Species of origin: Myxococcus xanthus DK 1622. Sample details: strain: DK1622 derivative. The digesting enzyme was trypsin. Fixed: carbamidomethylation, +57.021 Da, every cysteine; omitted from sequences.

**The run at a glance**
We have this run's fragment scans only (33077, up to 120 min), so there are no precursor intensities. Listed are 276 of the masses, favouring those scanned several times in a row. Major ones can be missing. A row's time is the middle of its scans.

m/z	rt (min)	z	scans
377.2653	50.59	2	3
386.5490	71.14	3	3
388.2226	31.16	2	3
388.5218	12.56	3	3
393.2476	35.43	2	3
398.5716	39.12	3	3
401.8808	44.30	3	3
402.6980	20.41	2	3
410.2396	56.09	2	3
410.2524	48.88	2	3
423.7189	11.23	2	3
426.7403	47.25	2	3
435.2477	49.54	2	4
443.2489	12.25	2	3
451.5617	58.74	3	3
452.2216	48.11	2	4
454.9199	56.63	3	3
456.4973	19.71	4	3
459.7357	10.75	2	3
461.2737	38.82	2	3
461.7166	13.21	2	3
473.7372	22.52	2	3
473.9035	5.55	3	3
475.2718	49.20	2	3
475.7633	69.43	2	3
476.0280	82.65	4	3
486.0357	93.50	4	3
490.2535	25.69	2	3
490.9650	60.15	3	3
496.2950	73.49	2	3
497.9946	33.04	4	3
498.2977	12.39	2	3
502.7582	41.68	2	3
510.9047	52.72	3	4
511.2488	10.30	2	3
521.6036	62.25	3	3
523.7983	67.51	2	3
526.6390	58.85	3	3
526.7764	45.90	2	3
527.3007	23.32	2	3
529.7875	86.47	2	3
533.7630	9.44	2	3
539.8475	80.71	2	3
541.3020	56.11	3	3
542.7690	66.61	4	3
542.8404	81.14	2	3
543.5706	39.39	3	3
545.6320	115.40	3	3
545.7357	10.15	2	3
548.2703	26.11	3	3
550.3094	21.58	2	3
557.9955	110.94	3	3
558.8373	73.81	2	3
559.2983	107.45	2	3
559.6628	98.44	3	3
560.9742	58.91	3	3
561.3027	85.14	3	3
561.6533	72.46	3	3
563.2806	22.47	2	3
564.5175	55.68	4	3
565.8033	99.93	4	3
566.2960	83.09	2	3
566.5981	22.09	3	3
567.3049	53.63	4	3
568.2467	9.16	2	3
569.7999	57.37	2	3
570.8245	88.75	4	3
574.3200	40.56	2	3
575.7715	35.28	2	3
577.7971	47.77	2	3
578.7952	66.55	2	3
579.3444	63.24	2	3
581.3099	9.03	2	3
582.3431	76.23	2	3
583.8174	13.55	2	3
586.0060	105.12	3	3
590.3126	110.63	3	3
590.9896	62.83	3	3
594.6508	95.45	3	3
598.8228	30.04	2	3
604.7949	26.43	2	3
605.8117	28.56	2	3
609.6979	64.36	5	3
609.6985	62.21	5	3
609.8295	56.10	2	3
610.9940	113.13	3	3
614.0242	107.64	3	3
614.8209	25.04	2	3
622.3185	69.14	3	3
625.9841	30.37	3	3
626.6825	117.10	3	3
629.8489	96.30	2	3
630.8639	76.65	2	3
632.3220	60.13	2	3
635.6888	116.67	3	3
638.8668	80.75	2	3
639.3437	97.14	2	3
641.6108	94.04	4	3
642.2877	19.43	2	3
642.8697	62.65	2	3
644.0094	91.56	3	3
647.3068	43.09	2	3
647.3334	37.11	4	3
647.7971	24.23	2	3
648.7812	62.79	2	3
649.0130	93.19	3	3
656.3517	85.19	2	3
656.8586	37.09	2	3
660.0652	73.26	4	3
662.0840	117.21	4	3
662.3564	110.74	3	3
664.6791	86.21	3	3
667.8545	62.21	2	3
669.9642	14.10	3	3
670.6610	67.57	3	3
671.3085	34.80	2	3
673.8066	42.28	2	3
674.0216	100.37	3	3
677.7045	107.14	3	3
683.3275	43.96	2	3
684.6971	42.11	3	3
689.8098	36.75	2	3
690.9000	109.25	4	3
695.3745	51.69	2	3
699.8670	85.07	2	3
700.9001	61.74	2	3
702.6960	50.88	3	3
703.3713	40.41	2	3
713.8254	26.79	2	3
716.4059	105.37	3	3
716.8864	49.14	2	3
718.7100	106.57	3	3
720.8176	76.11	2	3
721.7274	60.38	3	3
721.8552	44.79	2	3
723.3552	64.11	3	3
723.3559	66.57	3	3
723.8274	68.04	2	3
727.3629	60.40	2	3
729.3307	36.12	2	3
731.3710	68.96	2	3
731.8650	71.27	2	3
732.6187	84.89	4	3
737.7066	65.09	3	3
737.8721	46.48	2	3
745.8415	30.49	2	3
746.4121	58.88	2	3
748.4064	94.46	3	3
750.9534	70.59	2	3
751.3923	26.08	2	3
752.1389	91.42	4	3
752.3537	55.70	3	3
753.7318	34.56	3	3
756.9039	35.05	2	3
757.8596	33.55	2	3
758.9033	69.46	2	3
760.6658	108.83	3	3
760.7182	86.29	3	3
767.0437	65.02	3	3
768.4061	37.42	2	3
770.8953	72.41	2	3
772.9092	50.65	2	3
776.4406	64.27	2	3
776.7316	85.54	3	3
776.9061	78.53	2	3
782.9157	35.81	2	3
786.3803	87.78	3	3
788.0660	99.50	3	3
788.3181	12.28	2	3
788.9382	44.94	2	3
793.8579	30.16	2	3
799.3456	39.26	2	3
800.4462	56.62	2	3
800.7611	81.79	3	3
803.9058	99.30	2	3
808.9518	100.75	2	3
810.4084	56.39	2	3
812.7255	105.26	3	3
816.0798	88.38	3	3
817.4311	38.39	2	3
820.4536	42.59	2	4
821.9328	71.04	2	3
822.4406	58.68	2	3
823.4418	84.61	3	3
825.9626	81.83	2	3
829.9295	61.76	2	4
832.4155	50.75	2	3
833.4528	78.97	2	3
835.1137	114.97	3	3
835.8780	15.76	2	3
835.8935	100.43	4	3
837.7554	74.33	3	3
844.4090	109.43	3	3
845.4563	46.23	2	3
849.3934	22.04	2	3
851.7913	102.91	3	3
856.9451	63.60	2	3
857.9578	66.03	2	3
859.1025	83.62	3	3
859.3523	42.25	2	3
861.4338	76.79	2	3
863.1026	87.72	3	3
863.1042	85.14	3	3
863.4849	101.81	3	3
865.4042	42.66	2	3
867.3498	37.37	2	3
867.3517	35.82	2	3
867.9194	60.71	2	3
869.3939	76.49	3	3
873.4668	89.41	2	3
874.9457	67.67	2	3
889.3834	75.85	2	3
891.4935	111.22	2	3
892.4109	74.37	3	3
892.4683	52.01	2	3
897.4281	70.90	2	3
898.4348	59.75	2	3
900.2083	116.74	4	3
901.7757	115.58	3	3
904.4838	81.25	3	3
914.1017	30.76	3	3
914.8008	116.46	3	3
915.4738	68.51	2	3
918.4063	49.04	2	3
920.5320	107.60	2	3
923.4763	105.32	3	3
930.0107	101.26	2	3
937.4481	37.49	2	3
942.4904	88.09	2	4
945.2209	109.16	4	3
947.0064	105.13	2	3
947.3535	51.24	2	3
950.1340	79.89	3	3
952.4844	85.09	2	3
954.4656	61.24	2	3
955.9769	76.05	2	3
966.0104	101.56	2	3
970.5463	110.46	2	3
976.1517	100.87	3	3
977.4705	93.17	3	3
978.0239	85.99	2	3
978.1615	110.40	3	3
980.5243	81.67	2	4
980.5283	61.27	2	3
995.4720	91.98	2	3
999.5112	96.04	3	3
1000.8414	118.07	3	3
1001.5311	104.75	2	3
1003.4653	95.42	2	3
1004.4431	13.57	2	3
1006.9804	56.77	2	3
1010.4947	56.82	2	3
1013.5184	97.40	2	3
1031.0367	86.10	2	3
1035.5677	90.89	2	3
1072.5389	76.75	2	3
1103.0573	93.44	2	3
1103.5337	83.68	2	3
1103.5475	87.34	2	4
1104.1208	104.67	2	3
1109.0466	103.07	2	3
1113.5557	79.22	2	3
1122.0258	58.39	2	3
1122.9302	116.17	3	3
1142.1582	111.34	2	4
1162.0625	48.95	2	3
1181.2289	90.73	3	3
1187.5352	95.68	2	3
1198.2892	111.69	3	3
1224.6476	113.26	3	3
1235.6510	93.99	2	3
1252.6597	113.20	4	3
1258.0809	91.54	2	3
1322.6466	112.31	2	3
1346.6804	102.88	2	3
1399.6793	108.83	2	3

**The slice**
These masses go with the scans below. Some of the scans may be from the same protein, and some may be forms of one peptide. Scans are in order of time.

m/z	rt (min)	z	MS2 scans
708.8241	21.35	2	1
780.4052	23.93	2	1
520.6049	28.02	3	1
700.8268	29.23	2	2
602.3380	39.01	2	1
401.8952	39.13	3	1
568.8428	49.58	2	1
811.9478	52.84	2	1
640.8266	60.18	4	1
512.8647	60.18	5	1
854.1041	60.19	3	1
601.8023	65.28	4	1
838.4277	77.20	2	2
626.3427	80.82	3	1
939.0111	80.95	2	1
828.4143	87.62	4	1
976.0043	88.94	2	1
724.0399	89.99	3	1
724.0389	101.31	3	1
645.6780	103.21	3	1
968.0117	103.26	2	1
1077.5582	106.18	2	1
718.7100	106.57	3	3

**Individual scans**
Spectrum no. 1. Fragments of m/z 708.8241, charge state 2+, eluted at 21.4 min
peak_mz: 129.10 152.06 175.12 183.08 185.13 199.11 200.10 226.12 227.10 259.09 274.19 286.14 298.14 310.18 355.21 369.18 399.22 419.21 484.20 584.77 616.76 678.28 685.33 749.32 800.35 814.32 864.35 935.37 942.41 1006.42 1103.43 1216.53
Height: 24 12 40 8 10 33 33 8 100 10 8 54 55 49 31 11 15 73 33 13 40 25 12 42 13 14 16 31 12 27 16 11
ID: LAPEAADAGSDPM[+15.9949]R
Probability correct: 0.99
Source protein: arsenite-transporting ATPase (MXAN_4294, Q1D4F4)
Annotation: 175.12: y1 | 185.13: b2 | 298.14: APE internal | 355.21: y3-CH4SO | 369.18: APEA internal | 419.21: y3 | 484.20: PEAAD internal | 584.77: y12-CH4SO 2+ | 616.76: y12 2+ | 678.28: y6 | 749.32: y7 | 800.35: y8-CH4SO | 864.35: y8 | 1006.42: y10

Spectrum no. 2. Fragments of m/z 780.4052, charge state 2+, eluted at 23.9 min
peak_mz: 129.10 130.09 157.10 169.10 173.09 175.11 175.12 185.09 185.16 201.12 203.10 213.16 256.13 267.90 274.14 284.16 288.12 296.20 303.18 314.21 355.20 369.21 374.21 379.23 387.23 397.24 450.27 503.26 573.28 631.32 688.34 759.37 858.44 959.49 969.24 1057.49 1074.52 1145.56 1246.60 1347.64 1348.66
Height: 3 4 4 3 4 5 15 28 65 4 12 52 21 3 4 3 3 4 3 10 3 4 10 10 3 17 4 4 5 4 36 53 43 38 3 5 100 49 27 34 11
ID: LVTTADTVAGQEAQR
Probability correct: 0.99
Source protein: arsenite-transporting ATPase (MXAN_4294, Q1D4F4)
Annotation: 173.09: TA internal | 175.11: TT-CO internal | 175.12: y1 | 185.09: TT-H2O internal | 185.16: a2 | 201.12: VT internal | 203.10: TT internal | 213.16: b2 | 256.13: TTA-H2O internal | 274.14: TTA internal | 288.12: TAD internal | 296.20: b3-H2O | 303.18: y2 | 314.21: b3 | 374.21: y3 | 397.24: b4-H2O | 503.26: y4 | 573.28: y11 2+ | 631.32: y5 | 688.34: y6 | 759.37: y7 | 858.44: y8 | 959.49: y9 | 1057.49: y10-NH3 | 1074.52: y10 | 1145.56: y11 | 1246.60: y12 | 1347.64: y13

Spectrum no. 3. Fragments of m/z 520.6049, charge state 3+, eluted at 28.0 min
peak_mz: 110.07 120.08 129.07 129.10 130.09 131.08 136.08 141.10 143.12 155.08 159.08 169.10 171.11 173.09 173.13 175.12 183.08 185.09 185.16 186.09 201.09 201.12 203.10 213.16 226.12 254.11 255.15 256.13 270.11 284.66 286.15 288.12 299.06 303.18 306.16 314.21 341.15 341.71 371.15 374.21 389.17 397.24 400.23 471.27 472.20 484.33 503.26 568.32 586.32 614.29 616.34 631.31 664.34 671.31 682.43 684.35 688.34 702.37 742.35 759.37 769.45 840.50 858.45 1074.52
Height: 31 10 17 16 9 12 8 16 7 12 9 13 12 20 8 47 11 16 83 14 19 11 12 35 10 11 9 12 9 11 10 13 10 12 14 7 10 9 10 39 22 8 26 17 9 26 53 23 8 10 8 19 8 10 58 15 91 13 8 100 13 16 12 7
The same neutral mass as scan 2, at another charge, but 4 min later. Recurring here: that scan's y2, y3, y4, y5, y6, y7, y8 and y10.
ID: LVTTADTVAGQEAQR
Probability correct: 0.99
Source protein: arsenite-transporting ATPase (MXAN_4294, Q1D4F4)
Annotation: 129.07: AG internal | 143.12: VA-CO internal | 155.08: TA-H2O internal | 171.11: VA internal | 173.09: TA internal | 173.13: VT-CO internal | 175.12: y1 | 183.08: EA-H2O internal | 185.09: TT-H2O internal | 185.16: a2 | 186.09: GQ internal | 201.09: EA internal | 201.12: VT internal | 203.10: TT internal | 213.16: b2 | 270.11: TAD-H2O internal | 286.15: y2-NH3 | 288.12: TAD internal | 303.18: y2 | 314.21: b3 | 374.21: y3 | 389.17: TTAD internal | 397.24: b4-H2O | 503.26: y4 | 614.29: y5-NH3 | 631.31: y5 | 671.31: y6-NH3 | 684.35: b7-H2O | 688.34: y6 | 702.37: b7 | 742.35: y7-NH3 | 759.37: y7 | 858.45: y8 | 1074.52: y10

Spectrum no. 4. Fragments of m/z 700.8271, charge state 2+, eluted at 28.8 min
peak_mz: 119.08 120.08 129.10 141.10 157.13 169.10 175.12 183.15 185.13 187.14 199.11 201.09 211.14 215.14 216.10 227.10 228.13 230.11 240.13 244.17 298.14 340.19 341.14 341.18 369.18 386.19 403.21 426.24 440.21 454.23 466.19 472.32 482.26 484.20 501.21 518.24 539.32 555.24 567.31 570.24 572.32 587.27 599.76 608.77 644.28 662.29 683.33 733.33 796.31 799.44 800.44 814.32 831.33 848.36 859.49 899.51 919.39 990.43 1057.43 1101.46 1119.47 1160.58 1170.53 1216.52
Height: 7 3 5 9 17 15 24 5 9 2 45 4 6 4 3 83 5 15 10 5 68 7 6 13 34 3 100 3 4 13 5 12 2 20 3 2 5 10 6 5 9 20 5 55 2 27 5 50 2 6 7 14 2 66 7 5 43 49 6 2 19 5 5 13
Relative to scan 1, the neutral mass is about 15.99 Da lighter. Recurring here: that scan's b2 and y1. Shifted by that mass: scan 1's y3 to 403.21, y6 to 662.29, y7 to 733.33, y8 to 848.36, y10 to 990.43.
ID: LAPEAADAGSDPMR
Probability correct: 0.99
Source protein: arsenite-transporting ATPase (MXAN_4294, Q1D4F4)
Annotation: 141.10: AP-CO internal | 157.13: a2 | 169.10: AP internal | 175.12: y1 | 185.13: b2 | 199.11: PE-CO internal | 201.09: EA internal | 216.10: AGS internal | 227.10: PE internal | 298.14: APE internal | 369.18: APEA internal | 386.19: y3-NH3 | 403.21: y3 | 482.26: b5 | 484.20: PEAAD internal | 501.21: y4-NH3 | 518.24: y4 | 555.24: PEAADA internal | 599.76: y12-H2O 2+ | 608.77: y12 2+ | 644.28: y13 2+ | 662.29: y6 | 733.33: y7 | 831.33: y8-NH3 | 848.36: y8 | 919.39: y9 | 990.43: y10 | 1101.46: y11-H2O | 1119.47: y11 | 1216.52: y12

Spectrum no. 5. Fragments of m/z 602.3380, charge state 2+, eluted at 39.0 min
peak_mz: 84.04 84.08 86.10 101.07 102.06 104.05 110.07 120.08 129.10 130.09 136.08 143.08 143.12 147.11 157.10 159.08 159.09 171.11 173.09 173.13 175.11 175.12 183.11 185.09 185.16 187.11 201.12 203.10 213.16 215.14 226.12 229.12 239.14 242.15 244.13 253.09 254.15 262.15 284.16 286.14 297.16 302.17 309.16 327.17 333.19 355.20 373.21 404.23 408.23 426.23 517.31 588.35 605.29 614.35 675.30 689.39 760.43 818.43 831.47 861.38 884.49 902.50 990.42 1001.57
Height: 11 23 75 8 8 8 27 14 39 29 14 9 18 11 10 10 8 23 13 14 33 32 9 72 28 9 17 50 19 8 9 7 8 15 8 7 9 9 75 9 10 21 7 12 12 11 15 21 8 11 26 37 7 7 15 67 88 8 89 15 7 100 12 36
ID: TTVAAATALAASR
Probability correct: 0.99
Source protein: arsenite-transporting ATPase (MXAN_4294, Q1D4F4)
Annotation: 86.10: immonium L/I | 143.08: AA internal | 143.12: VA-CO internal | 159.08: AS internal | 171.11: VA internal | 173.09: AT internal | 173.13: TV-CO internal | 175.11: a2 | 175.12: y1 | 183.11: TV-H2O internal | 185.09: b2-H2O | 201.12: TV internal | 203.10: b2 | 226.12: AAT-H2O internal | 242.15: VAA internal | 244.13: AAT internal | 262.15: y2 | 284.16: b3-H2O | 302.17: b3 | 333.19: y3 | 355.20: b4-H2O | 373.21: b4 | 404.23: y4 | 426.23: b5-H2O | 517.31: y5 | 588.35: y6 | 689.39: y7 | 760.43: y8 | 831.47: y9 | 884.49: y10-H2O | 902.50: y10 | 1001.57: y11

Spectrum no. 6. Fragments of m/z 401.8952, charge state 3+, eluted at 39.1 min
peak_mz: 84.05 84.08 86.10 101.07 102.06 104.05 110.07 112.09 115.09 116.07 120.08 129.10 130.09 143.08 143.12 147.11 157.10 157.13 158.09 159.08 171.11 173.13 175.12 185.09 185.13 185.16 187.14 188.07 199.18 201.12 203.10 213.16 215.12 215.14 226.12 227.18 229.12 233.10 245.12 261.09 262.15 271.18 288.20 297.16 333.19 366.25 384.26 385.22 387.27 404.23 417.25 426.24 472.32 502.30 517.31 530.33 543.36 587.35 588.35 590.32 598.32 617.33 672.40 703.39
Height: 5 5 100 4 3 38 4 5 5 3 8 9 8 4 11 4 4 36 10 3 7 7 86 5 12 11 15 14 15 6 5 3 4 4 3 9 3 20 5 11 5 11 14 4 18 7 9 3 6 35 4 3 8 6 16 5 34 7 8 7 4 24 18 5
Same neutral mass as scan 5, at another charge and at about the same time. The peaks in common include scan 5's b2, y1, y2, y3, y4, y5 and y6.
ID: TTVAAATALAASR
Probability correct: 0.99
Source protein: arsenite-transporting ATPase (MXAN_4294, Q1D4F4)
Annotation: 86.10: immonium L/I | 112.09: immonium R-NH3 | 158.09: y1-NH3 | 175.12: y1 | 185.09: b2-H2O | 203.10: b2 | 245.12: y2-NH3 | 262.15: y2 | 333.19: y3 | 404.23: y4 | 426.24: b5-H2O | 517.31: y5 | 588.35: y6 | 598.32: b7-H2O

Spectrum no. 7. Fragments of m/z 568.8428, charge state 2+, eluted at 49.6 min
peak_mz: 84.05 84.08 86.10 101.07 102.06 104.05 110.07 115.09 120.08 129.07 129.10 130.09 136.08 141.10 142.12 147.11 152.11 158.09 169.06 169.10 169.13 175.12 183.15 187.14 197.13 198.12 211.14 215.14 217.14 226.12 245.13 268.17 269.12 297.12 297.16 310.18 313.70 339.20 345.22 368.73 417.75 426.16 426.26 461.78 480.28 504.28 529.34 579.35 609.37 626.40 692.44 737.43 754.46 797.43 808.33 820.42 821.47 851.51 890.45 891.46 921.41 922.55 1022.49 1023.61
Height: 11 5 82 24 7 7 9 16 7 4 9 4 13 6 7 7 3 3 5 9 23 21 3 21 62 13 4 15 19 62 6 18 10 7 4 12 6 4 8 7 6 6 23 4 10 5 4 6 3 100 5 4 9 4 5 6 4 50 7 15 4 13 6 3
ID: LTAPQPALGIR
Probability correct: 0.99
Source protein: arsenite-transporting ATPase (MXAN_4294, Q1D4F4)
Annotation: 84.05: immonium Q-NH3 | 86.10: immonium L/I | 101.07: immonium Q | 141.10: AP-CO internal | 158.09: y1-NH3 | 169.10: AP internal | 175.12: y1 | 187.14: a2 | 197.13: b2-H2O | 198.12: PQ-CO internal | 215.14: b2 | 226.12: PQ internal | 268.17: b3-H2O | 297.16: APQ internal | 313.70: y6 2+ | 339.20: PALG internal | 345.22: y3 | 417.75: y8-NH3 2+ | 426.26: y8 2+ | 461.78: y9 2+ | 529.34: y5 | 609.37: y6-NH3 | 626.40: y6 | 737.43: y7-NH3 | 754.46: y7 | 851.51: y8 | 922.55: y9
Likely interfering peptide: EGGAELVGLYK, charge 2, m/z 568.30; its peaks: 147.11: y1 | 310.18: y2 | 480.28: y4 | 579.35: y5 | 692.44: y6 | 821.47: y7

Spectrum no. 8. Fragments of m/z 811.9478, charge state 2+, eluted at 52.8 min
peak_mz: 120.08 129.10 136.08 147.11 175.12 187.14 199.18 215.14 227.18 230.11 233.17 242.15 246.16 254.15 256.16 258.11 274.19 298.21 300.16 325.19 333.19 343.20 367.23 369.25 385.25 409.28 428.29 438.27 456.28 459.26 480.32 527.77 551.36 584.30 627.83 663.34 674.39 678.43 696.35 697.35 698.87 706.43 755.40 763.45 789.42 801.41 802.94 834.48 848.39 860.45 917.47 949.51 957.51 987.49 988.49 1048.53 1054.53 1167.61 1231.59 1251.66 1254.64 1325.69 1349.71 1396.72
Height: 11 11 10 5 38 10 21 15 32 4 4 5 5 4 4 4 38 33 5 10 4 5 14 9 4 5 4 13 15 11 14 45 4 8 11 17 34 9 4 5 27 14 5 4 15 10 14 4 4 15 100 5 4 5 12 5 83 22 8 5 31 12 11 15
ID: LLAASLHGADASLEVR
Probability correct: 0.99
Source protein: arsenite-transporting ATPase (MXAN_4294, Q1D4F4)
Annotation: 175.12: y1 | 199.18: a2 | 227.18: b2 | 230.11: AAS internal | 256.16: LAA internal | 258.11: ADA internal | 274.19: y2 | 298.21: b3 | 343.20: LAAS internal | 369.25: b4 | 428.29: a5 | 438.27: b5-H2O | 456.28: b5 | 527.77: y10 2+ | 551.36: b6-H2O | 584.30: y11 2+ | 627.83: y12 2+ | 663.34: y13 2+ | 674.39: y6 | 678.43: a7 | 698.87: y14 2+ | 706.43: b7 | 755.40: y15 2+ | 763.45: b8 | 789.42: y7 | 802.94: parent-H2O 2+ | 834.48: b9 | 860.45: y8 | 917.47: y9 | 949.51: b10 | 1054.53: y10 | 1167.61: y11 | 1254.64: y12 | 1325.69: y13 | 1349.71: b14 | 1396.72: y14

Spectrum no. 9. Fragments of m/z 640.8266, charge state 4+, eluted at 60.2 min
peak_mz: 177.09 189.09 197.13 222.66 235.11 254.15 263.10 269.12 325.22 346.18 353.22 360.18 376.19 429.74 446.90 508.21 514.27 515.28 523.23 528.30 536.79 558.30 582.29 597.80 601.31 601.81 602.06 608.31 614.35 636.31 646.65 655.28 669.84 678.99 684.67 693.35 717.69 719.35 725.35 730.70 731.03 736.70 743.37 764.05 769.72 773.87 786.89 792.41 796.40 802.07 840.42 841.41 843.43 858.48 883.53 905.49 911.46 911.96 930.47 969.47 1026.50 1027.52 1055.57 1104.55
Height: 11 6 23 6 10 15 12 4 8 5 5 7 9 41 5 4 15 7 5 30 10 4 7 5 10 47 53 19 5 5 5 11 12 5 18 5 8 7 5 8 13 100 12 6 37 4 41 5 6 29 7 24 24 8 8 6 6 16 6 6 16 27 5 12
ID: GVPVGVNDHLSFHEVDVGEELRR
Probability correct: 0.99
Source protein: arsenite-transporting ATPase (MXAN_4294, Q1D4F4)
Annotation: 197.13: VP internal | 222.66: y3 2+ | 235.11: SF internal | 254.15: b3 | 325.22: a4 | 353.22: b4 | 429.74: y7 2+ | 446.90: y11 3+ | 536.79: y9 2+ | 582.29: PVGVND internal | 601.31: y10 2+ | 601.81: y21 4+ | 602.06: y21 4+ isotope | 608.31: y15 3+ | 646.65: y16 3+ | 669.84: y11 2+ | 684.67: y17 3+ | 717.69: y18 3+ | 736.70: y19 3+ | 743.37: y12 2+ | 769.72: y20 3+ | 786.89: y13 2+ | 802.07: y21 3+ | 843.43: y14 2+ | 858.48: y7 | 911.96: y15 2+ | 969.47: y16 2+ | 1026.50: y17 2+ | 1104.55: y19 2+

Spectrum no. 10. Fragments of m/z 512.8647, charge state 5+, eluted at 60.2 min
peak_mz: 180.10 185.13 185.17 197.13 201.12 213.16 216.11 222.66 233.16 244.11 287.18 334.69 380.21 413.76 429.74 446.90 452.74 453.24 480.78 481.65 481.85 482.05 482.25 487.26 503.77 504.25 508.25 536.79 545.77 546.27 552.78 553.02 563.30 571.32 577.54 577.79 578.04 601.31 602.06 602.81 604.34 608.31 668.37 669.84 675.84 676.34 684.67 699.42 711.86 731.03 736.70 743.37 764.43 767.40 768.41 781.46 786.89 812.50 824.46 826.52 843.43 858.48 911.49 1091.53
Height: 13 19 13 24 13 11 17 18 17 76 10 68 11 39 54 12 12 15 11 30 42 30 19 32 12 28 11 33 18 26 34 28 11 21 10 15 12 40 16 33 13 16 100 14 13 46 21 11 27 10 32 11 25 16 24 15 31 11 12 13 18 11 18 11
The same neutral mass as scan 9, in a different charge state and at about the same time. Shared peaks include scan 9's y11 2+, y11 3+, y12 2+, y13 2+, y14 2+, y15 3+, y17 3+ and y19 3+.
ID: GVPVGVNDHLSFHEVDVGEELRR
Probability correct: 0.99
Source protein: arsenite-transporting ATPase (MXAN_4294, Q1D4F4)
Annotation: 222.66: y3 2+ | 287.18: y4 2+ | 380.21: y6 2+ | 429.74: y7 2+ | 446.90: y11 3+ | 481.65: y21 5+ | 481.85: y21 5+ isotope | 482.05: y21 5+ 2nd isotope | 482.25: y21 5+ 3rd isotope | 487.26: y8 2+ | 536.79: y9 2+ | 601.31: y10 2+ | 602.81: b12-H2O 2+ | 608.31: y15 3+ | 669.84: y11 2+ | 684.67: y17 3+ | 736.70: y19 3+ | 743.37: y12 2+ | 786.89: y13 2+ | 843.43: y14 2+ | 858.48: y7

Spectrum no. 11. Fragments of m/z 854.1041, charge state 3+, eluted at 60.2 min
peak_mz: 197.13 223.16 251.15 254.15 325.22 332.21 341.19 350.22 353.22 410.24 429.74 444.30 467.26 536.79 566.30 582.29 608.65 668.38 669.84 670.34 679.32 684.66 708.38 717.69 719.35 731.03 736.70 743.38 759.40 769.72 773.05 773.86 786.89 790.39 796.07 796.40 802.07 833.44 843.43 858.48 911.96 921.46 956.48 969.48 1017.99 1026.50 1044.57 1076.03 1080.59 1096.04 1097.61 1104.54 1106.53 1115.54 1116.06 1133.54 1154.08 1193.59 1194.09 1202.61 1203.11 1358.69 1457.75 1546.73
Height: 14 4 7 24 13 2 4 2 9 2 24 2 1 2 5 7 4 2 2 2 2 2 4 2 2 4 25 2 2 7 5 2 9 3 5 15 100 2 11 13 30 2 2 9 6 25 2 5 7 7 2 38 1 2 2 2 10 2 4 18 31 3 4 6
The same neutral mass as scan 10, in a different charge state and at about the same time. Shared peaks include scan 10's y7, y7 2+, y9 2+, y11 2+, y12 2+, y13 2+ and y14 2+.
ID: GVPVGVNDHLSFHEVDVGEELRR
Probability correct: 0.99
Source protein: arsenite-transporting ATPase (MXAN_4294, Q1D4F4)
Annotation: 197.13: VP internal | 254.15: b3 | 325.22: a4 | 353.22: b4 | 410.24: b5 | 429.74: y7 2+ | 444.30: y3 | 467.26: PVGVN internal | 536.79: y9 2+ | 582.29: PVGVND internal | 669.84: y11 2+ | 670.34: y11 2+ isotope | 743.38: y12 2+ | 769.72: y20 3+ | 786.89: y13 2+ | 802.07: y21 3+ | 843.43: y14 2+ | 858.48: y7 | 911.96: y15 2+ | 956.48: y8-NH3 | 969.48: y16 2+ | 1017.99: y17-NH3 2+ | 1026.50: y17 2+ | 1076.03: y18 2+ | 1104.54: y19 2+ | 1106.53: b21-H2O 2+ | 1115.54: b21 2+ | 1154.08: y20 2+ | 1193.59: b22 2+ | 1194.09: y21-NH3 2+ | 1202.61: y21 2+ | 1203.11: y21 2+ isotope
Likely interfering peptide: HLVFMPTVDHVGISR, charge 2, m/z 854.45; its peaks: 251.15: b2 | 350.22: b3 | 668.38: y6 | 1080.59: y10 | 1358.69: y12 | 1457.75: y13

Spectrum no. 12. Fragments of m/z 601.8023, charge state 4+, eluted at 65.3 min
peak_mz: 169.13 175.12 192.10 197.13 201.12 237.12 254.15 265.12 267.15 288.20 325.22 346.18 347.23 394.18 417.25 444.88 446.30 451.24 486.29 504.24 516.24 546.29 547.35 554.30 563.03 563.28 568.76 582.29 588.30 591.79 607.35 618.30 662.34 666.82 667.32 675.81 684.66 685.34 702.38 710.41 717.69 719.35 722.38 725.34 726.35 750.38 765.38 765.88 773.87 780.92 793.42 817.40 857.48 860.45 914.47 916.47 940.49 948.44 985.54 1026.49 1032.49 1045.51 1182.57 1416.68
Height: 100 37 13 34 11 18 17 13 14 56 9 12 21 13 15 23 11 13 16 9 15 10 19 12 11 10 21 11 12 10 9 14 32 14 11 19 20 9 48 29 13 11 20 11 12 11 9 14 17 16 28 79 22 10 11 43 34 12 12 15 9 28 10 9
Against scan 9, the neutral mass is about 156.10 Da lighter. Shared peaks include scan 9's b3. Moved by the same mass, divided by the ion's charge: that scan's y7 to 702.38 (y6 here), y11 2+ to 591.79 (y10 2+ here), y14 2+ to 765.38 (y13 2+ here), y17 2+ to 948.44 (y16 2+ here), y19 2+ to 1026.49 (y18 2+ here).
ID: GVPVGVNDHLSFHEVDVGEELR
Probability correct: 0.99
Source protein: arsenite-transporting ATPase (MXAN_4294, Q1D4F4)
Annotation: 175.12: y1 | 254.15: b3 | 288.20: y2 | 417.25: y3 | 546.29: y4 | 582.29: PVGVND internal | 591.79: y10 2+ | 684.66: y18 3+ | 685.34: y6-NH3 | 702.38: y6 | 717.69: y19 3+ | 765.38: y13 2+ | 765.88: y13 2+ isotope | 817.40: y7 | 916.47: y8 | 948.44: y16 2+ | 1026.49: y18 2+ | 1045.51: y9 | 1182.57: y10 | 1416.68: y12

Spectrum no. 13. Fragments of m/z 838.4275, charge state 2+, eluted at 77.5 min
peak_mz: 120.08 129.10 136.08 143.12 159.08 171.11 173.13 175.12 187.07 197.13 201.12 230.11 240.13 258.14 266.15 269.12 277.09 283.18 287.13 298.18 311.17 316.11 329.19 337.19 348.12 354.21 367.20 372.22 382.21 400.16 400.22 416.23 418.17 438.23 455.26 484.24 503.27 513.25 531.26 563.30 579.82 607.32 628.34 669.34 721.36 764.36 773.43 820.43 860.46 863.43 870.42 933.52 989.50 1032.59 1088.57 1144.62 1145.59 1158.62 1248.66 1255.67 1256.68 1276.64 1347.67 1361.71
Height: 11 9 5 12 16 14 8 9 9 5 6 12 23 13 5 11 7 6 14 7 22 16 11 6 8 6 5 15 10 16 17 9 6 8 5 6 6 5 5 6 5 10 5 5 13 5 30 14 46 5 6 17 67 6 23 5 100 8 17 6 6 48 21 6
ID: GLSAAMGVESPLFSGPR
Probability correct: 0.99
Source protein: arsenite-transporting ATPase (MXAN_4294, Q1D4F4)
Annotation: 120.08: immonium F | 143.12: a2 | 159.08: SA internal | 171.11: b2 | 173.13: LS-CO internal | 175.12: y1 | 201.12: LS internal | 230.11: SAA internal | 240.13: b3-H2O | 258.14: b3 | 298.18: SPL internal | 311.17: b4-H2O | 372.22: a5 | 382.21: b5-H2O | 400.22: b5 | 416.23: y4 | 503.27: a6 | 513.25: b6-H2O | 531.26: b6 | 563.30: y5 | 669.34: b8-H2O | 773.43: y7 | 860.46: y8 | 989.50: y9 | 1088.57: y10 | 1145.59: y11 | 1276.64: y12 | 1347.67: b14

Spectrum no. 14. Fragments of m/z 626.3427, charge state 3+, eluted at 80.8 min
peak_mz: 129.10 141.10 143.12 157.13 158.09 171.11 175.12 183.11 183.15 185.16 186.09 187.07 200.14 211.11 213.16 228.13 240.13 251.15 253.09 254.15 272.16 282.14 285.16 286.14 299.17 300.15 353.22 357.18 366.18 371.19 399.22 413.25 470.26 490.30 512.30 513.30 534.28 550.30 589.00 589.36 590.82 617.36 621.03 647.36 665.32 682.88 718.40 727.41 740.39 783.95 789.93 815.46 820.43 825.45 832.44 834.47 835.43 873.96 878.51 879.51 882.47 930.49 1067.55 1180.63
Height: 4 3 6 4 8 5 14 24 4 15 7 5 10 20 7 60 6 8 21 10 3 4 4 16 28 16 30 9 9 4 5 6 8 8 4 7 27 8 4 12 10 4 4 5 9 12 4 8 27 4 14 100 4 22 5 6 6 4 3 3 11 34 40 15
ID: LNAVDALLHDPEVTTLR
Probability correct: 0.99
Source protein: arsenite-transporting ATPase (MXAN_4294, Q1D4F4)
Annotation: 143.12: AV-CO internal | 158.09: y1-NH3 | 171.11: AV internal | 175.12: y1 | 186.09: NA internal | 187.07: DA internal | 200.14: a2 | 211.11: b2-NH3 | 228.13: b2 | 251.15: LH internal | 253.09: HD internal | 282.14: b3-NH3 | 285.16: NAV internal | 286.14: AVD internal | 299.17: b3 | 300.15: DAL internal | 357.18: AVDA internal | 366.18: LHD internal | 399.22: VDAL internal | 490.30: y4 | 534.28: y9 2+ | 589.36: y5 | 590.82: y10 2+ | 647.36: y11 2+ | 682.88: y12 2+ | 718.40: y6 | 740.39: y13 2+ | 789.93: y14 2+ | 815.46: y7 | 825.45: y15 2+ | 873.96: y16-NH3 2+ | 882.47: y16 2+ | 930.49: y8 | 1067.55: y9 | 1180.63: y10

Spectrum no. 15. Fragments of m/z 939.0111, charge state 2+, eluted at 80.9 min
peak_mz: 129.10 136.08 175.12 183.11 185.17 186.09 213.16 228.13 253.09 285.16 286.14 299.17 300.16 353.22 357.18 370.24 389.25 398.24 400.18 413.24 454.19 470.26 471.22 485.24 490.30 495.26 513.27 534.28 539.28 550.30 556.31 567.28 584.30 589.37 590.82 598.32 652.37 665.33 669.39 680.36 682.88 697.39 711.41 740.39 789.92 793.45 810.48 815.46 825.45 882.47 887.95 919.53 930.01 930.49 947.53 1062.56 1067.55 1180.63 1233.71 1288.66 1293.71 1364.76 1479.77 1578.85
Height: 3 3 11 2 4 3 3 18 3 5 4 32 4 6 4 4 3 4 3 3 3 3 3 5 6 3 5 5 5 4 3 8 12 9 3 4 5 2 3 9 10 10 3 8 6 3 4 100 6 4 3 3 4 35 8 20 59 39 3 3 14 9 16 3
The same neutral mass as scan 14, in a different charge state and at about the same time. The peaks in common include that scan's y9 2+, y10, y10 2+, y12 2+, y13 2+, y14 2+, y15 2+ and y16 2+.
ID: LNAVDALLHDPEVTTLR
Probability correct: 0.99
Source protein: arsenite-transporting ATPase (MXAN_4294, Q1D4F4)
Annotation: 175.12: y1 | 186.09: NA internal | 228.13: b2 | 253.09: HD internal | 285.16: NAV internal | 286.14: AVD internal | 299.17: b3 | 300.16: DAL internal | 357.18: AVDA internal | 370.24: a4 | 389.25: y3 | 398.24: b4 | 400.18: NAVD internal | 413.24: DALL internal | 490.30: y4 | 495.26: b5-H2O | 513.27: b5 | 534.28: y9 2+ | 556.31: a6 | 567.28: b6-NH3 | 584.30: b6 | 589.37: y5 | 590.82: y10 2+ | 669.39: a7 | 680.36: b7-NH3 | 682.88: y12 2+ | 697.39: b7 | 740.39: y13 2+ | 789.92: y14 2+ | 793.45: b8-NH3 | 810.48: b8 | 815.46: y7 | 825.45: y15 2+ | 882.47: y16 2+ | 919.53: a9 | 930.01: parent-H2O 2+ | 930.49: y8 | 947.53: b9 | 1062.56: b10 | 1067.55: y9 | 1180.63: y10 | 1288.66: b12 | 1293.71: y11 | 1364.76: y12 | 1479.77: y13 | 1578.85: y14

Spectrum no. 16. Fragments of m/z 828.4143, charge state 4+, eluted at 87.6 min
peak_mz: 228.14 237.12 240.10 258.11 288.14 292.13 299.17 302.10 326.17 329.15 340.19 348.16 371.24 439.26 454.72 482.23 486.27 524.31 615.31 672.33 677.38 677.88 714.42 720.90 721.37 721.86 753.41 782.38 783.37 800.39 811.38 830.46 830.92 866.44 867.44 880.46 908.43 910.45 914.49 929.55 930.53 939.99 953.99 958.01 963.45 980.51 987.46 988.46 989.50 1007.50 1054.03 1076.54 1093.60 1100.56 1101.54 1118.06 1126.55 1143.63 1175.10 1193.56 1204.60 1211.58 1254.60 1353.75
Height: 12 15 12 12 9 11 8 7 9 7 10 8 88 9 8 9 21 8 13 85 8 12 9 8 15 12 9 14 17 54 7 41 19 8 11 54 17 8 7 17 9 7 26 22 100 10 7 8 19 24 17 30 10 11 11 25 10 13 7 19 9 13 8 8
ID: VPHQAM[+15.9949]EVVGEKPLEVFAEQLYQGEDPVR
Probability correct: 0.99
Source protein: arsenite-transporting ATPase (MXAN_4294, Q1D4F4)
Annotation: 240.10: EQ-H2O internal | 258.11: EQ internal | 292.13: YQ internal | 302.10: GED internal | 329.15: AEQ internal | 340.19: PLE internal | 348.16: FAE internal | 371.24: y3 | 439.26: PLEV internal | 454.72: b8 2+ | 482.23: y8 2+ | 486.27: y4 | 615.31: y5 | 672.33: y6 | 782.38: y7-H2O | 783.37: y7-NH3 | 800.39: y7 | 830.92: b15 2+ | 880.46: b16 2+ | 908.43: b8 | 953.99: b17 2+ | 963.45: y8 | 989.50: b18 2+ | 1007.50: b9 | 1054.03: b19 2+ | 1076.54: y9 | 1118.06: b20 2+ | 1193.56: b11 | 1204.60: y10

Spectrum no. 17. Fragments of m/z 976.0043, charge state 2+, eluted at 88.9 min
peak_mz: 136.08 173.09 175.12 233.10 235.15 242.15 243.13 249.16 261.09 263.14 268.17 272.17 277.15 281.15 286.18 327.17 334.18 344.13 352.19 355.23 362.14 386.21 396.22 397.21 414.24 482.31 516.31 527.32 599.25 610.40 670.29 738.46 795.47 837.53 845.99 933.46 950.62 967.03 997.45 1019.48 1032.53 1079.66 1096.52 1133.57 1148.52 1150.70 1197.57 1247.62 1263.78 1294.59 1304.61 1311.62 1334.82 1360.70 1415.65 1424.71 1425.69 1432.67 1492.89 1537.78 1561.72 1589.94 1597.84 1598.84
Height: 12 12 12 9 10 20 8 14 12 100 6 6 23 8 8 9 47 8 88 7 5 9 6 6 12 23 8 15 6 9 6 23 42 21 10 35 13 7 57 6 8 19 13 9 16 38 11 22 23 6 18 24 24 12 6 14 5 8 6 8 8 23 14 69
ID: TALQLLNTVPAM[+15.9949]SWYAR
Probability correct: 0.90
Source protein: arsenite-transporting ATPase (MXAN_4294, Q1D4F4)
Annotation: 136.08: immonium Y | 173.09: b2 | 175.12: y1 | 268.17: b3-H2O | 286.18: b3 | 396.22: b4-H2O | 397.21: b4-NH3 | 414.24: b4 | 527.32: b5 | 933.46: y8-CH4SO | 997.45: y8 | 1032.53: y9-CH4SO | 1096.52: y9 | 1133.57: y10-CH4SO | 1197.57: y10 | 1247.62: y11-CH4SO | 1294.59: y11-NH3 | 1311.62: y11 | 1360.70: y12-CH4SO | 1424.71: y12 | 1537.78: y13
Likely interfering peptide: EMTPSAALAEIVGAKPLPR, charge 2, m/z 976.04; its peaks: 261.09: b2 | 272.17: y2 | 362.14: b3 | 482.31: y4 | 610.40: y5 | 738.46: y7 | 837.53: y8 | 950.62: y9 | 1079.66: y10 | 1150.70: y11 | 1263.78: y12 | 1334.82: y13 | 1492.89: y15 | 1589.94: y16

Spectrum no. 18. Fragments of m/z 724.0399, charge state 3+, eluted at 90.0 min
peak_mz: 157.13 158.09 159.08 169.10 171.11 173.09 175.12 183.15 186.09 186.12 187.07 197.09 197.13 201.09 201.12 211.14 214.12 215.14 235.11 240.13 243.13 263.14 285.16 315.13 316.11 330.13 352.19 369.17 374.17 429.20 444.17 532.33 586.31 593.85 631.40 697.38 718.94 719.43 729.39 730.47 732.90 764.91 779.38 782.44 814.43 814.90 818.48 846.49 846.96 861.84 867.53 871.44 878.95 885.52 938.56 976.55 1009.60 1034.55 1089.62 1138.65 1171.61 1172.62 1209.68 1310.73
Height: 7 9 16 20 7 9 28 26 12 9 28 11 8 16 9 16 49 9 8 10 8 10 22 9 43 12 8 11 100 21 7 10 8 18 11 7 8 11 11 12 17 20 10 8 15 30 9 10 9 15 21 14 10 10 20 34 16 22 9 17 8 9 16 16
ID: VNAEEVAM[+15.9949]TAEAAHVVMLLR
Probability correct: 0.99
Source protein: arsenite-transporting ATPase (MXAN_4294, Q1D4F4)
Annotation: 158.09: y1-NH3 | 175.12: y1 | 186.12: a2 | 197.09: b2-NH3 | 214.12: b2 | 285.16: b3 | 315.13: NAE internal | 330.13: AEE internal | 429.20: AEEV internal | 444.17: NAEE internal | 532.33: y4 | 631.40: y5 | 729.39: y13 2+ | 730.47: y6 | 732.90: y14-CH4SO 2+ | 764.91: y14 2+ | 782.44: y15-CH4SO 2+ | 814.43: y15 2+ | 846.96: y16-CH4SO 2+ | 867.53: y7 | 878.95: y16 2+ | 938.56: y8 | 1009.60: y9 | 1138.65: y10 | 1209.68: y11 | 1310.73: y12

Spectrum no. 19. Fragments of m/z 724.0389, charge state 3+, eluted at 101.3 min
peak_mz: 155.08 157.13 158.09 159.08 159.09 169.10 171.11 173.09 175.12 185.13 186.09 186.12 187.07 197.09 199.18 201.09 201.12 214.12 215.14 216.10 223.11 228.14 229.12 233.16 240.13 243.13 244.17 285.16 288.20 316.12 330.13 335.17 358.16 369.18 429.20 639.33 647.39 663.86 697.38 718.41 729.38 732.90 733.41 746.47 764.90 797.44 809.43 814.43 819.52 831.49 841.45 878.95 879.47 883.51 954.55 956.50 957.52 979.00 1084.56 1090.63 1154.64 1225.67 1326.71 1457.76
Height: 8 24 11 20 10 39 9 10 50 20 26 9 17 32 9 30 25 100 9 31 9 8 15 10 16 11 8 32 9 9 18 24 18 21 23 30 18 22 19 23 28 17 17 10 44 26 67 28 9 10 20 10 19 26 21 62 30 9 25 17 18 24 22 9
The same precursor as scan 18, but 11 min later. A modification may sit on another residue here, which would move the fragments between the two sites. Recurring here: scan 18's b2, b3, y1, y13 2+, y14 2+, y15 2+ and y16 2+.
ID: VNAEEVAMTAEAAHVVM[+15.9949]LLR
Probability correct: 0.99
Source protein: arsenite-transporting ATPase (MXAN_4294, Q1D4F4)
Annotation: 158.09: y1-NH3 | 175.12: y1 | 186.12: a2 | 197.09: b2-NH3 | 214.12: b2 | 285.16: b3 | 288.20: y2 | 330.13: AEE internal | 358.16: EEV internal | 429.20: AEEV internal | 647.39: y5 | 663.86: y12 2+ | 697.38: y13-CH4SO 2+ | 729.38: y13 2+ | 732.90: y14-CH4SO 2+ | 733.41: y14-CH4SO 2+ isotope | 746.47: y6 | 764.90: y14 2+ | 814.43: y15 2+ | 819.52: y7-CH4SO | 878.95: y16 2+ | 883.51: y7 | 954.55: y8 | 979.00: y18 2+ | 1090.63: y10-CH4SO | 1154.64: y10 | 1225.67: y11 | 1326.71: y12 | 1457.76: y13

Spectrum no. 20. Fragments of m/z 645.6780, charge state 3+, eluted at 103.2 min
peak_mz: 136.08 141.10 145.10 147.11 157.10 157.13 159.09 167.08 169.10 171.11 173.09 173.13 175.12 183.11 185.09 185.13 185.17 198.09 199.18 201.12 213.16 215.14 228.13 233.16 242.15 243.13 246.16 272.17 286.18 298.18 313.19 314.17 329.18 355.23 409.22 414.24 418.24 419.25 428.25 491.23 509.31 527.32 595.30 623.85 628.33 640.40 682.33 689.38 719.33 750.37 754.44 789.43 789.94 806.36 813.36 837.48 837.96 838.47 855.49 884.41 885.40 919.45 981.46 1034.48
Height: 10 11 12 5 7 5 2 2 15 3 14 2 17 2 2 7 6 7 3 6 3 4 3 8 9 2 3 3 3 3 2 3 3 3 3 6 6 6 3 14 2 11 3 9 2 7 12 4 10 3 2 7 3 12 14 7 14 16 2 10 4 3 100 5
Against scan 17, the neutral mass is about 15.98 Da lighter. Recurring here: scan 17's b2, b3, b4, b5 and y1. Shifted by that mass: scan 17's y8 to 981.46.
ID: TALQLLNTVPAMSWYAR
Probability correct: 0.99
Source protein: arsenite-transporting ATPase (MXAN_4294, Q1D4F4)
Annotation: 136.08: immonium Y | 141.10: PA-CO internal | 145.10: a2 | 157.13: AL-CO internal | 159.09: immonium W | 169.10: PA internal | 173.09: b2 | 173.13: TV-CO internal | 175.12: y1 | 183.11: TV-H2O internal | 185.13: AL internal | 201.12: TV internal | 228.13: LN internal | 242.15: LQ internal | 246.16: y2 | 286.18: b3 | 298.18: TVP internal | 313.19: ALQ internal | 329.18: LNT internal | 355.23: LQL internal | 409.22: y3 | 414.24: b4 | 428.25: LNTV internal | 491.23: y8 2+ | 509.31: b5-H2O | 527.32: b5 | 595.30: y4 | 640.40: b6 | 682.33: y5 | 754.44: b7 | 813.36: y6 | 837.48: b8-H2O | 838.47: b8-NH3 | 855.49: b8 | 884.41: y7 | 981.46: y8
Likely interfering peptide: GVYDVLAALDLSGEDAATR, charge 3, m/z 645.99; its peaks: 157.10: b2 | 418.24: y4 | 719.33: y7 | 806.36: y8 | 919.45: y9 | 1034.48: y10

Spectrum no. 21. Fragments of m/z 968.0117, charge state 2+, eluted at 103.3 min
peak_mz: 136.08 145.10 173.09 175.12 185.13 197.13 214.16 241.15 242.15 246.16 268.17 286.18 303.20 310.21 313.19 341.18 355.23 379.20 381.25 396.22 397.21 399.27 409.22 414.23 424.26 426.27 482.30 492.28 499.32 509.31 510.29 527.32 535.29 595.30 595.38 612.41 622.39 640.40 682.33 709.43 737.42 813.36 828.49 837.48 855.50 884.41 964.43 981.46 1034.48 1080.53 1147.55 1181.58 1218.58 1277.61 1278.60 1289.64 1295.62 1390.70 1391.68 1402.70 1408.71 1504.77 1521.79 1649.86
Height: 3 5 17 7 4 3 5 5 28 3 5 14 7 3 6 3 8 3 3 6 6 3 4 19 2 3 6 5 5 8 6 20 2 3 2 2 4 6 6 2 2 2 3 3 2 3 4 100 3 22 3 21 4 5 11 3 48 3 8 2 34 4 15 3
The same neutral mass as scan 20, in a different charge state and at about the same time. The peaks in common include that scan's b8, y1, y2, y3, y4, y5, y7 and y8.
ID: TALQLLNTVPAMSWYAR
Probability correct: 0.99
Source protein: arsenite-transporting ATPase (MXAN_4294, Q1D4F4)
Annotation: 136.08: immonium Y | 145.10: a2 | 173.09: b2 | 175.12: y1 | 185.13: AL internal | 197.13: VP internal | 214.16: LQ-CO internal | 242.15: LQ internal | 246.16: y2 | 268.17: b3-H2O | 286.18: b3 | 313.19: ALQ internal | 355.23: LQL internal | 396.22: b4-H2O | 397.21: b4-NH3 | 409.22: y3 | 414.23: b4 | 426.27: ALQL internal | 499.32: a5 | 509.31: b5-H2O | 510.29: b5-NH3 | 527.32: b5 | 595.30: y4 | 612.41: a6 | 622.39: b6-H2O | 640.40: b6 | 682.33: y5 | 737.42: b7-NH3 | 837.48: b8-H2O | 855.50: b8 | 884.41: y7 | 964.43: y8-NH3 | 981.46: y8 | 1080.53: y9 | 1181.58: y10 | 1277.61: y11-H2O | 1278.60: y11-NH3 | 1295.62: y11 | 1390.70: y12-H2O | 1391.68: y12-NH3 | 1408.71: y12 | 1504.77: y13-NH3 | 1521.79: y13 | 1649.86: y14

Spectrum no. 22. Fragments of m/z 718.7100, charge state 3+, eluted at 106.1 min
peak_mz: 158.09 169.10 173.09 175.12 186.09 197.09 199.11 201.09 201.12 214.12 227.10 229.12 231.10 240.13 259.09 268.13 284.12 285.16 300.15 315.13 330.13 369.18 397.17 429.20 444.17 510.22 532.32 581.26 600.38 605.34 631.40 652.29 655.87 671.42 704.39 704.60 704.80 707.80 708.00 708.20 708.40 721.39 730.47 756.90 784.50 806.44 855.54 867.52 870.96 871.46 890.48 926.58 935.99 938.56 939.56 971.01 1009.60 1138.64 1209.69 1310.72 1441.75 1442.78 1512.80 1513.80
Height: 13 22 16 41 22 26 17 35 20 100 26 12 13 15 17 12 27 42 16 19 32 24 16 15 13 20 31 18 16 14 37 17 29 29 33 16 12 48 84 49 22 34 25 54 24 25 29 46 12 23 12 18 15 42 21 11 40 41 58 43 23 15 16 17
Compared with scan 19, the neutral mass is about 15.99 Da lighter. The peaks in common include scan 19's b2, b3 and y1. Shifted by that mass: that scan's y5 to 631.40, y6 to 730.47, y7 to 867.52, y8 to 938.56, y10 to 1138.64.
ID: VNAEEVAMTAEAAHVVMLLR
Probability correct: 0.99
Source protein: arsenite-transporting ATPase (MXAN_4294, Q1D4F4)
Annotation: 158.09: y1-NH3 | 173.09: TA internal | 175.12: y1 | 186.09: NA internal | 197.09: b2-NH3 | 201.09: AE internal | 201.12: EV-CO internal | 214.12: b2 | 229.12: EV internal | 231.10: EE-CO internal | 259.09: EE internal | 268.13: b3-NH3 | 285.16: b3 | 300.15: EVA internal | 315.13: NAE internal | 330.13: AEE internal | 397.17: b4-NH3 | 429.20: AEEV internal | 444.17: NAEE internal | 532.32: y4 | 605.34: y11 2+ | 631.40: y5 | 655.87: y12 2+ | 721.39: y13 2+ | 730.47: y6 | 756.90: y14 2+ | 806.44: y15 2+ | 867.52: y7 | 870.96: y16 2+ | 871.46: y16 2+ isotope | 938.56: y8 | 971.01: y18 2+ | 1009.60: y9 | 1138.64: y10 | 1209.69: y11 | 1310.72: y12 | 1441.75: y13 | 1512.80: y14 | 1513.80: y14 isotope

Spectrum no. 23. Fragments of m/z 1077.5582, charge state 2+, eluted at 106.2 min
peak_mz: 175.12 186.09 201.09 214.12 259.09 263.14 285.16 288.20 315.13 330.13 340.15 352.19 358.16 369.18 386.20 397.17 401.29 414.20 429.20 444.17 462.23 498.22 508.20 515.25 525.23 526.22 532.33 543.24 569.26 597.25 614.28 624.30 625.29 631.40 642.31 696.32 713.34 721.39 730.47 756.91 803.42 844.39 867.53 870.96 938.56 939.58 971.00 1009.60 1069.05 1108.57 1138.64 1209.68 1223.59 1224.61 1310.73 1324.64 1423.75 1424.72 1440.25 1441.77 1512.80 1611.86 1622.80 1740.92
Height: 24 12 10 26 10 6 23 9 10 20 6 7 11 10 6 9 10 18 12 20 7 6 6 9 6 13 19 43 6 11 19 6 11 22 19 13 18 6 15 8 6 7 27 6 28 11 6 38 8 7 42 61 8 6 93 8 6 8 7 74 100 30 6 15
Same neutral mass as scan 22, in a different charge state and at about the same time. The peaks in common include scan 22's y11, y12, y13, y13 2+, y14, y14 2+, y16 2+ and y18 2+.
ID: VNAEEVAMTAEAAHVVMLLR
Probability correct: 0.99
Source protein: arsenite-transporting ATPase (MXAN_4294, Q1D4F4)
Annotation: 175.12: y1 | 186.09: NA internal | 201.09: AE internal | 214.12: b2 | 259.09: EE internal | 285.16: b3 | 288.20: y2 | 315.13: NAE internal | 330.13: AEE internal | 386.20: a4 | 397.17: b4-NH3 | 401.29: y3 | 414.20: b4 | 429.20: AEEV internal | 515.25: a5 | 525.23: b5-H2O | 526.22: b5-NH3 | 532.33: y4 | 543.24: b5 | 624.30: b6-H2O | 625.29: b6-NH3 | 631.40: y5 | 642.31: b6 | 696.32: b7-NH3 | 713.34: b7 | 721.39: y13 2+ | 730.47: y6 | 756.91: y14 2+ | 844.39: b8 | 867.53: y7 | 870.96: y16 2+ | 938.56: y8 | 971.00: y18 2+ | 1009.60: y9 | 1069.05: parent-NH3 2+ | 1138.64: y10 | 1209.68: y11 | 1310.73: y12 | 1423.75: y13-H2O | 1441.77: y13 | 1512.80: y14 | 1611.86: y15 | 1622.80: b16 | 1740.92: y16

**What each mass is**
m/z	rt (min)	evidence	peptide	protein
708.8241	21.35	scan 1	LAPEAADAGSDPM[+15.9949]R	arsenite-transporting ATPase (Q1D4F4)
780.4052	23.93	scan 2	LVTTADTVAGQEAQR	arsenite-transporting ATPase (Q1D4F4)
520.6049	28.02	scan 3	LVTTADTVAGQEAQR	arsenite-transporting ATPase (Q1D4F4)
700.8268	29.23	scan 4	LAPEAADAGSDPMR	arsenite-transporting ATPase (Q1D4F4)
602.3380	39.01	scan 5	TTVAAATALAASR	arsenite-transporting ATPase (Q1D4F4)
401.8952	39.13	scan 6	TTVAAATALAASR	arsenite-transporting ATPase (Q1D4F4)
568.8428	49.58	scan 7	LTAPQPALGIR	arsenite-transporting ATPase (Q1D4F4)
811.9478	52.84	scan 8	LLAASLHGADASLEVR	arsenite-transporting ATPase (Q1D4F4)
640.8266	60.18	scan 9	GVPVGVNDHLSFHEVDVGEELRR	arsenite-transporting ATPase (Q1D4F4)
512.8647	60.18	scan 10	GVPVGVNDHLSFHEVDVGEELRR	arsenite-transporting ATPase (Q1D4F4)
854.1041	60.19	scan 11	GVPVGVNDHLSFHEVDVGEELRR	arsenite-transporting ATPase (Q1D4F4)
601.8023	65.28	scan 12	GVPVGVNDHLSFHEVDVGEELR	arsenite-transporting ATPase (Q1D4F4)
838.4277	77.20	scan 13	GLSAAMGVESPLFSGPR	arsenite-transporting ATPase (Q1D4F4)
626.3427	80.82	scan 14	LNAVDALLHDPEVTTLR	arsenite-transporting ATPase (Q1D4F4)
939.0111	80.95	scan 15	LNAVDALLHDPEVTTLR	arsenite-transporting ATPase (Q1D4F4)
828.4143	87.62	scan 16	VPHQAM[+15.9949]EVVGEKPLEVFAEQLYQGEDPVR	arsenite-transporting ATPase (Q1D4F4)
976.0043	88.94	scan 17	TALQLLNTVPAM[+15.9949]SWYAR	arsenite-transporting ATPase (Q1D4F4)
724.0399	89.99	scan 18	VNAEEVAM[+15.9949]TAEAAHVVMLLR	arsenite-transporting ATPase (Q1D4F4)
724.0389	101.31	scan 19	VNAEEVAMTAEAAHVVM[+15.9949]LLR	arsenite-transporting ATPase (Q1D4F4)
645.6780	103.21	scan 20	TALQLLNTVPAMSWYAR	arsenite-transporting ATPase (Q1D4F4)
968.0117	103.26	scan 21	TALQLLNTVPAMSWYAR	arsenite-transporting ATPase (Q1D4F4)
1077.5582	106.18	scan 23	VNAEEVAMTAEAAHVVMLLR	arsenite-transporting ATPase (Q1D4F4)
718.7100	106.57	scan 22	VNAEEVAMTAEAAHVVMLLR	arsenite-transporting ATPase (Q1D4F4)

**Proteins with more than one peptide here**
- Scans 1, 2, 3, 4, 5, 6, 7, 8, 9, 10, 11, 12, 13, 14, 15, 16, 17, 18, 19, 20, 21, 22 and 23: 12 peptides of arsenite-transporting ATPase (MXAN_4294, Q1D4F4). These scans cover residues 16-28, 43-82, 102-121, 143-159, 173-188, 191-222, 242-255 and 276-315 of its 387 residues.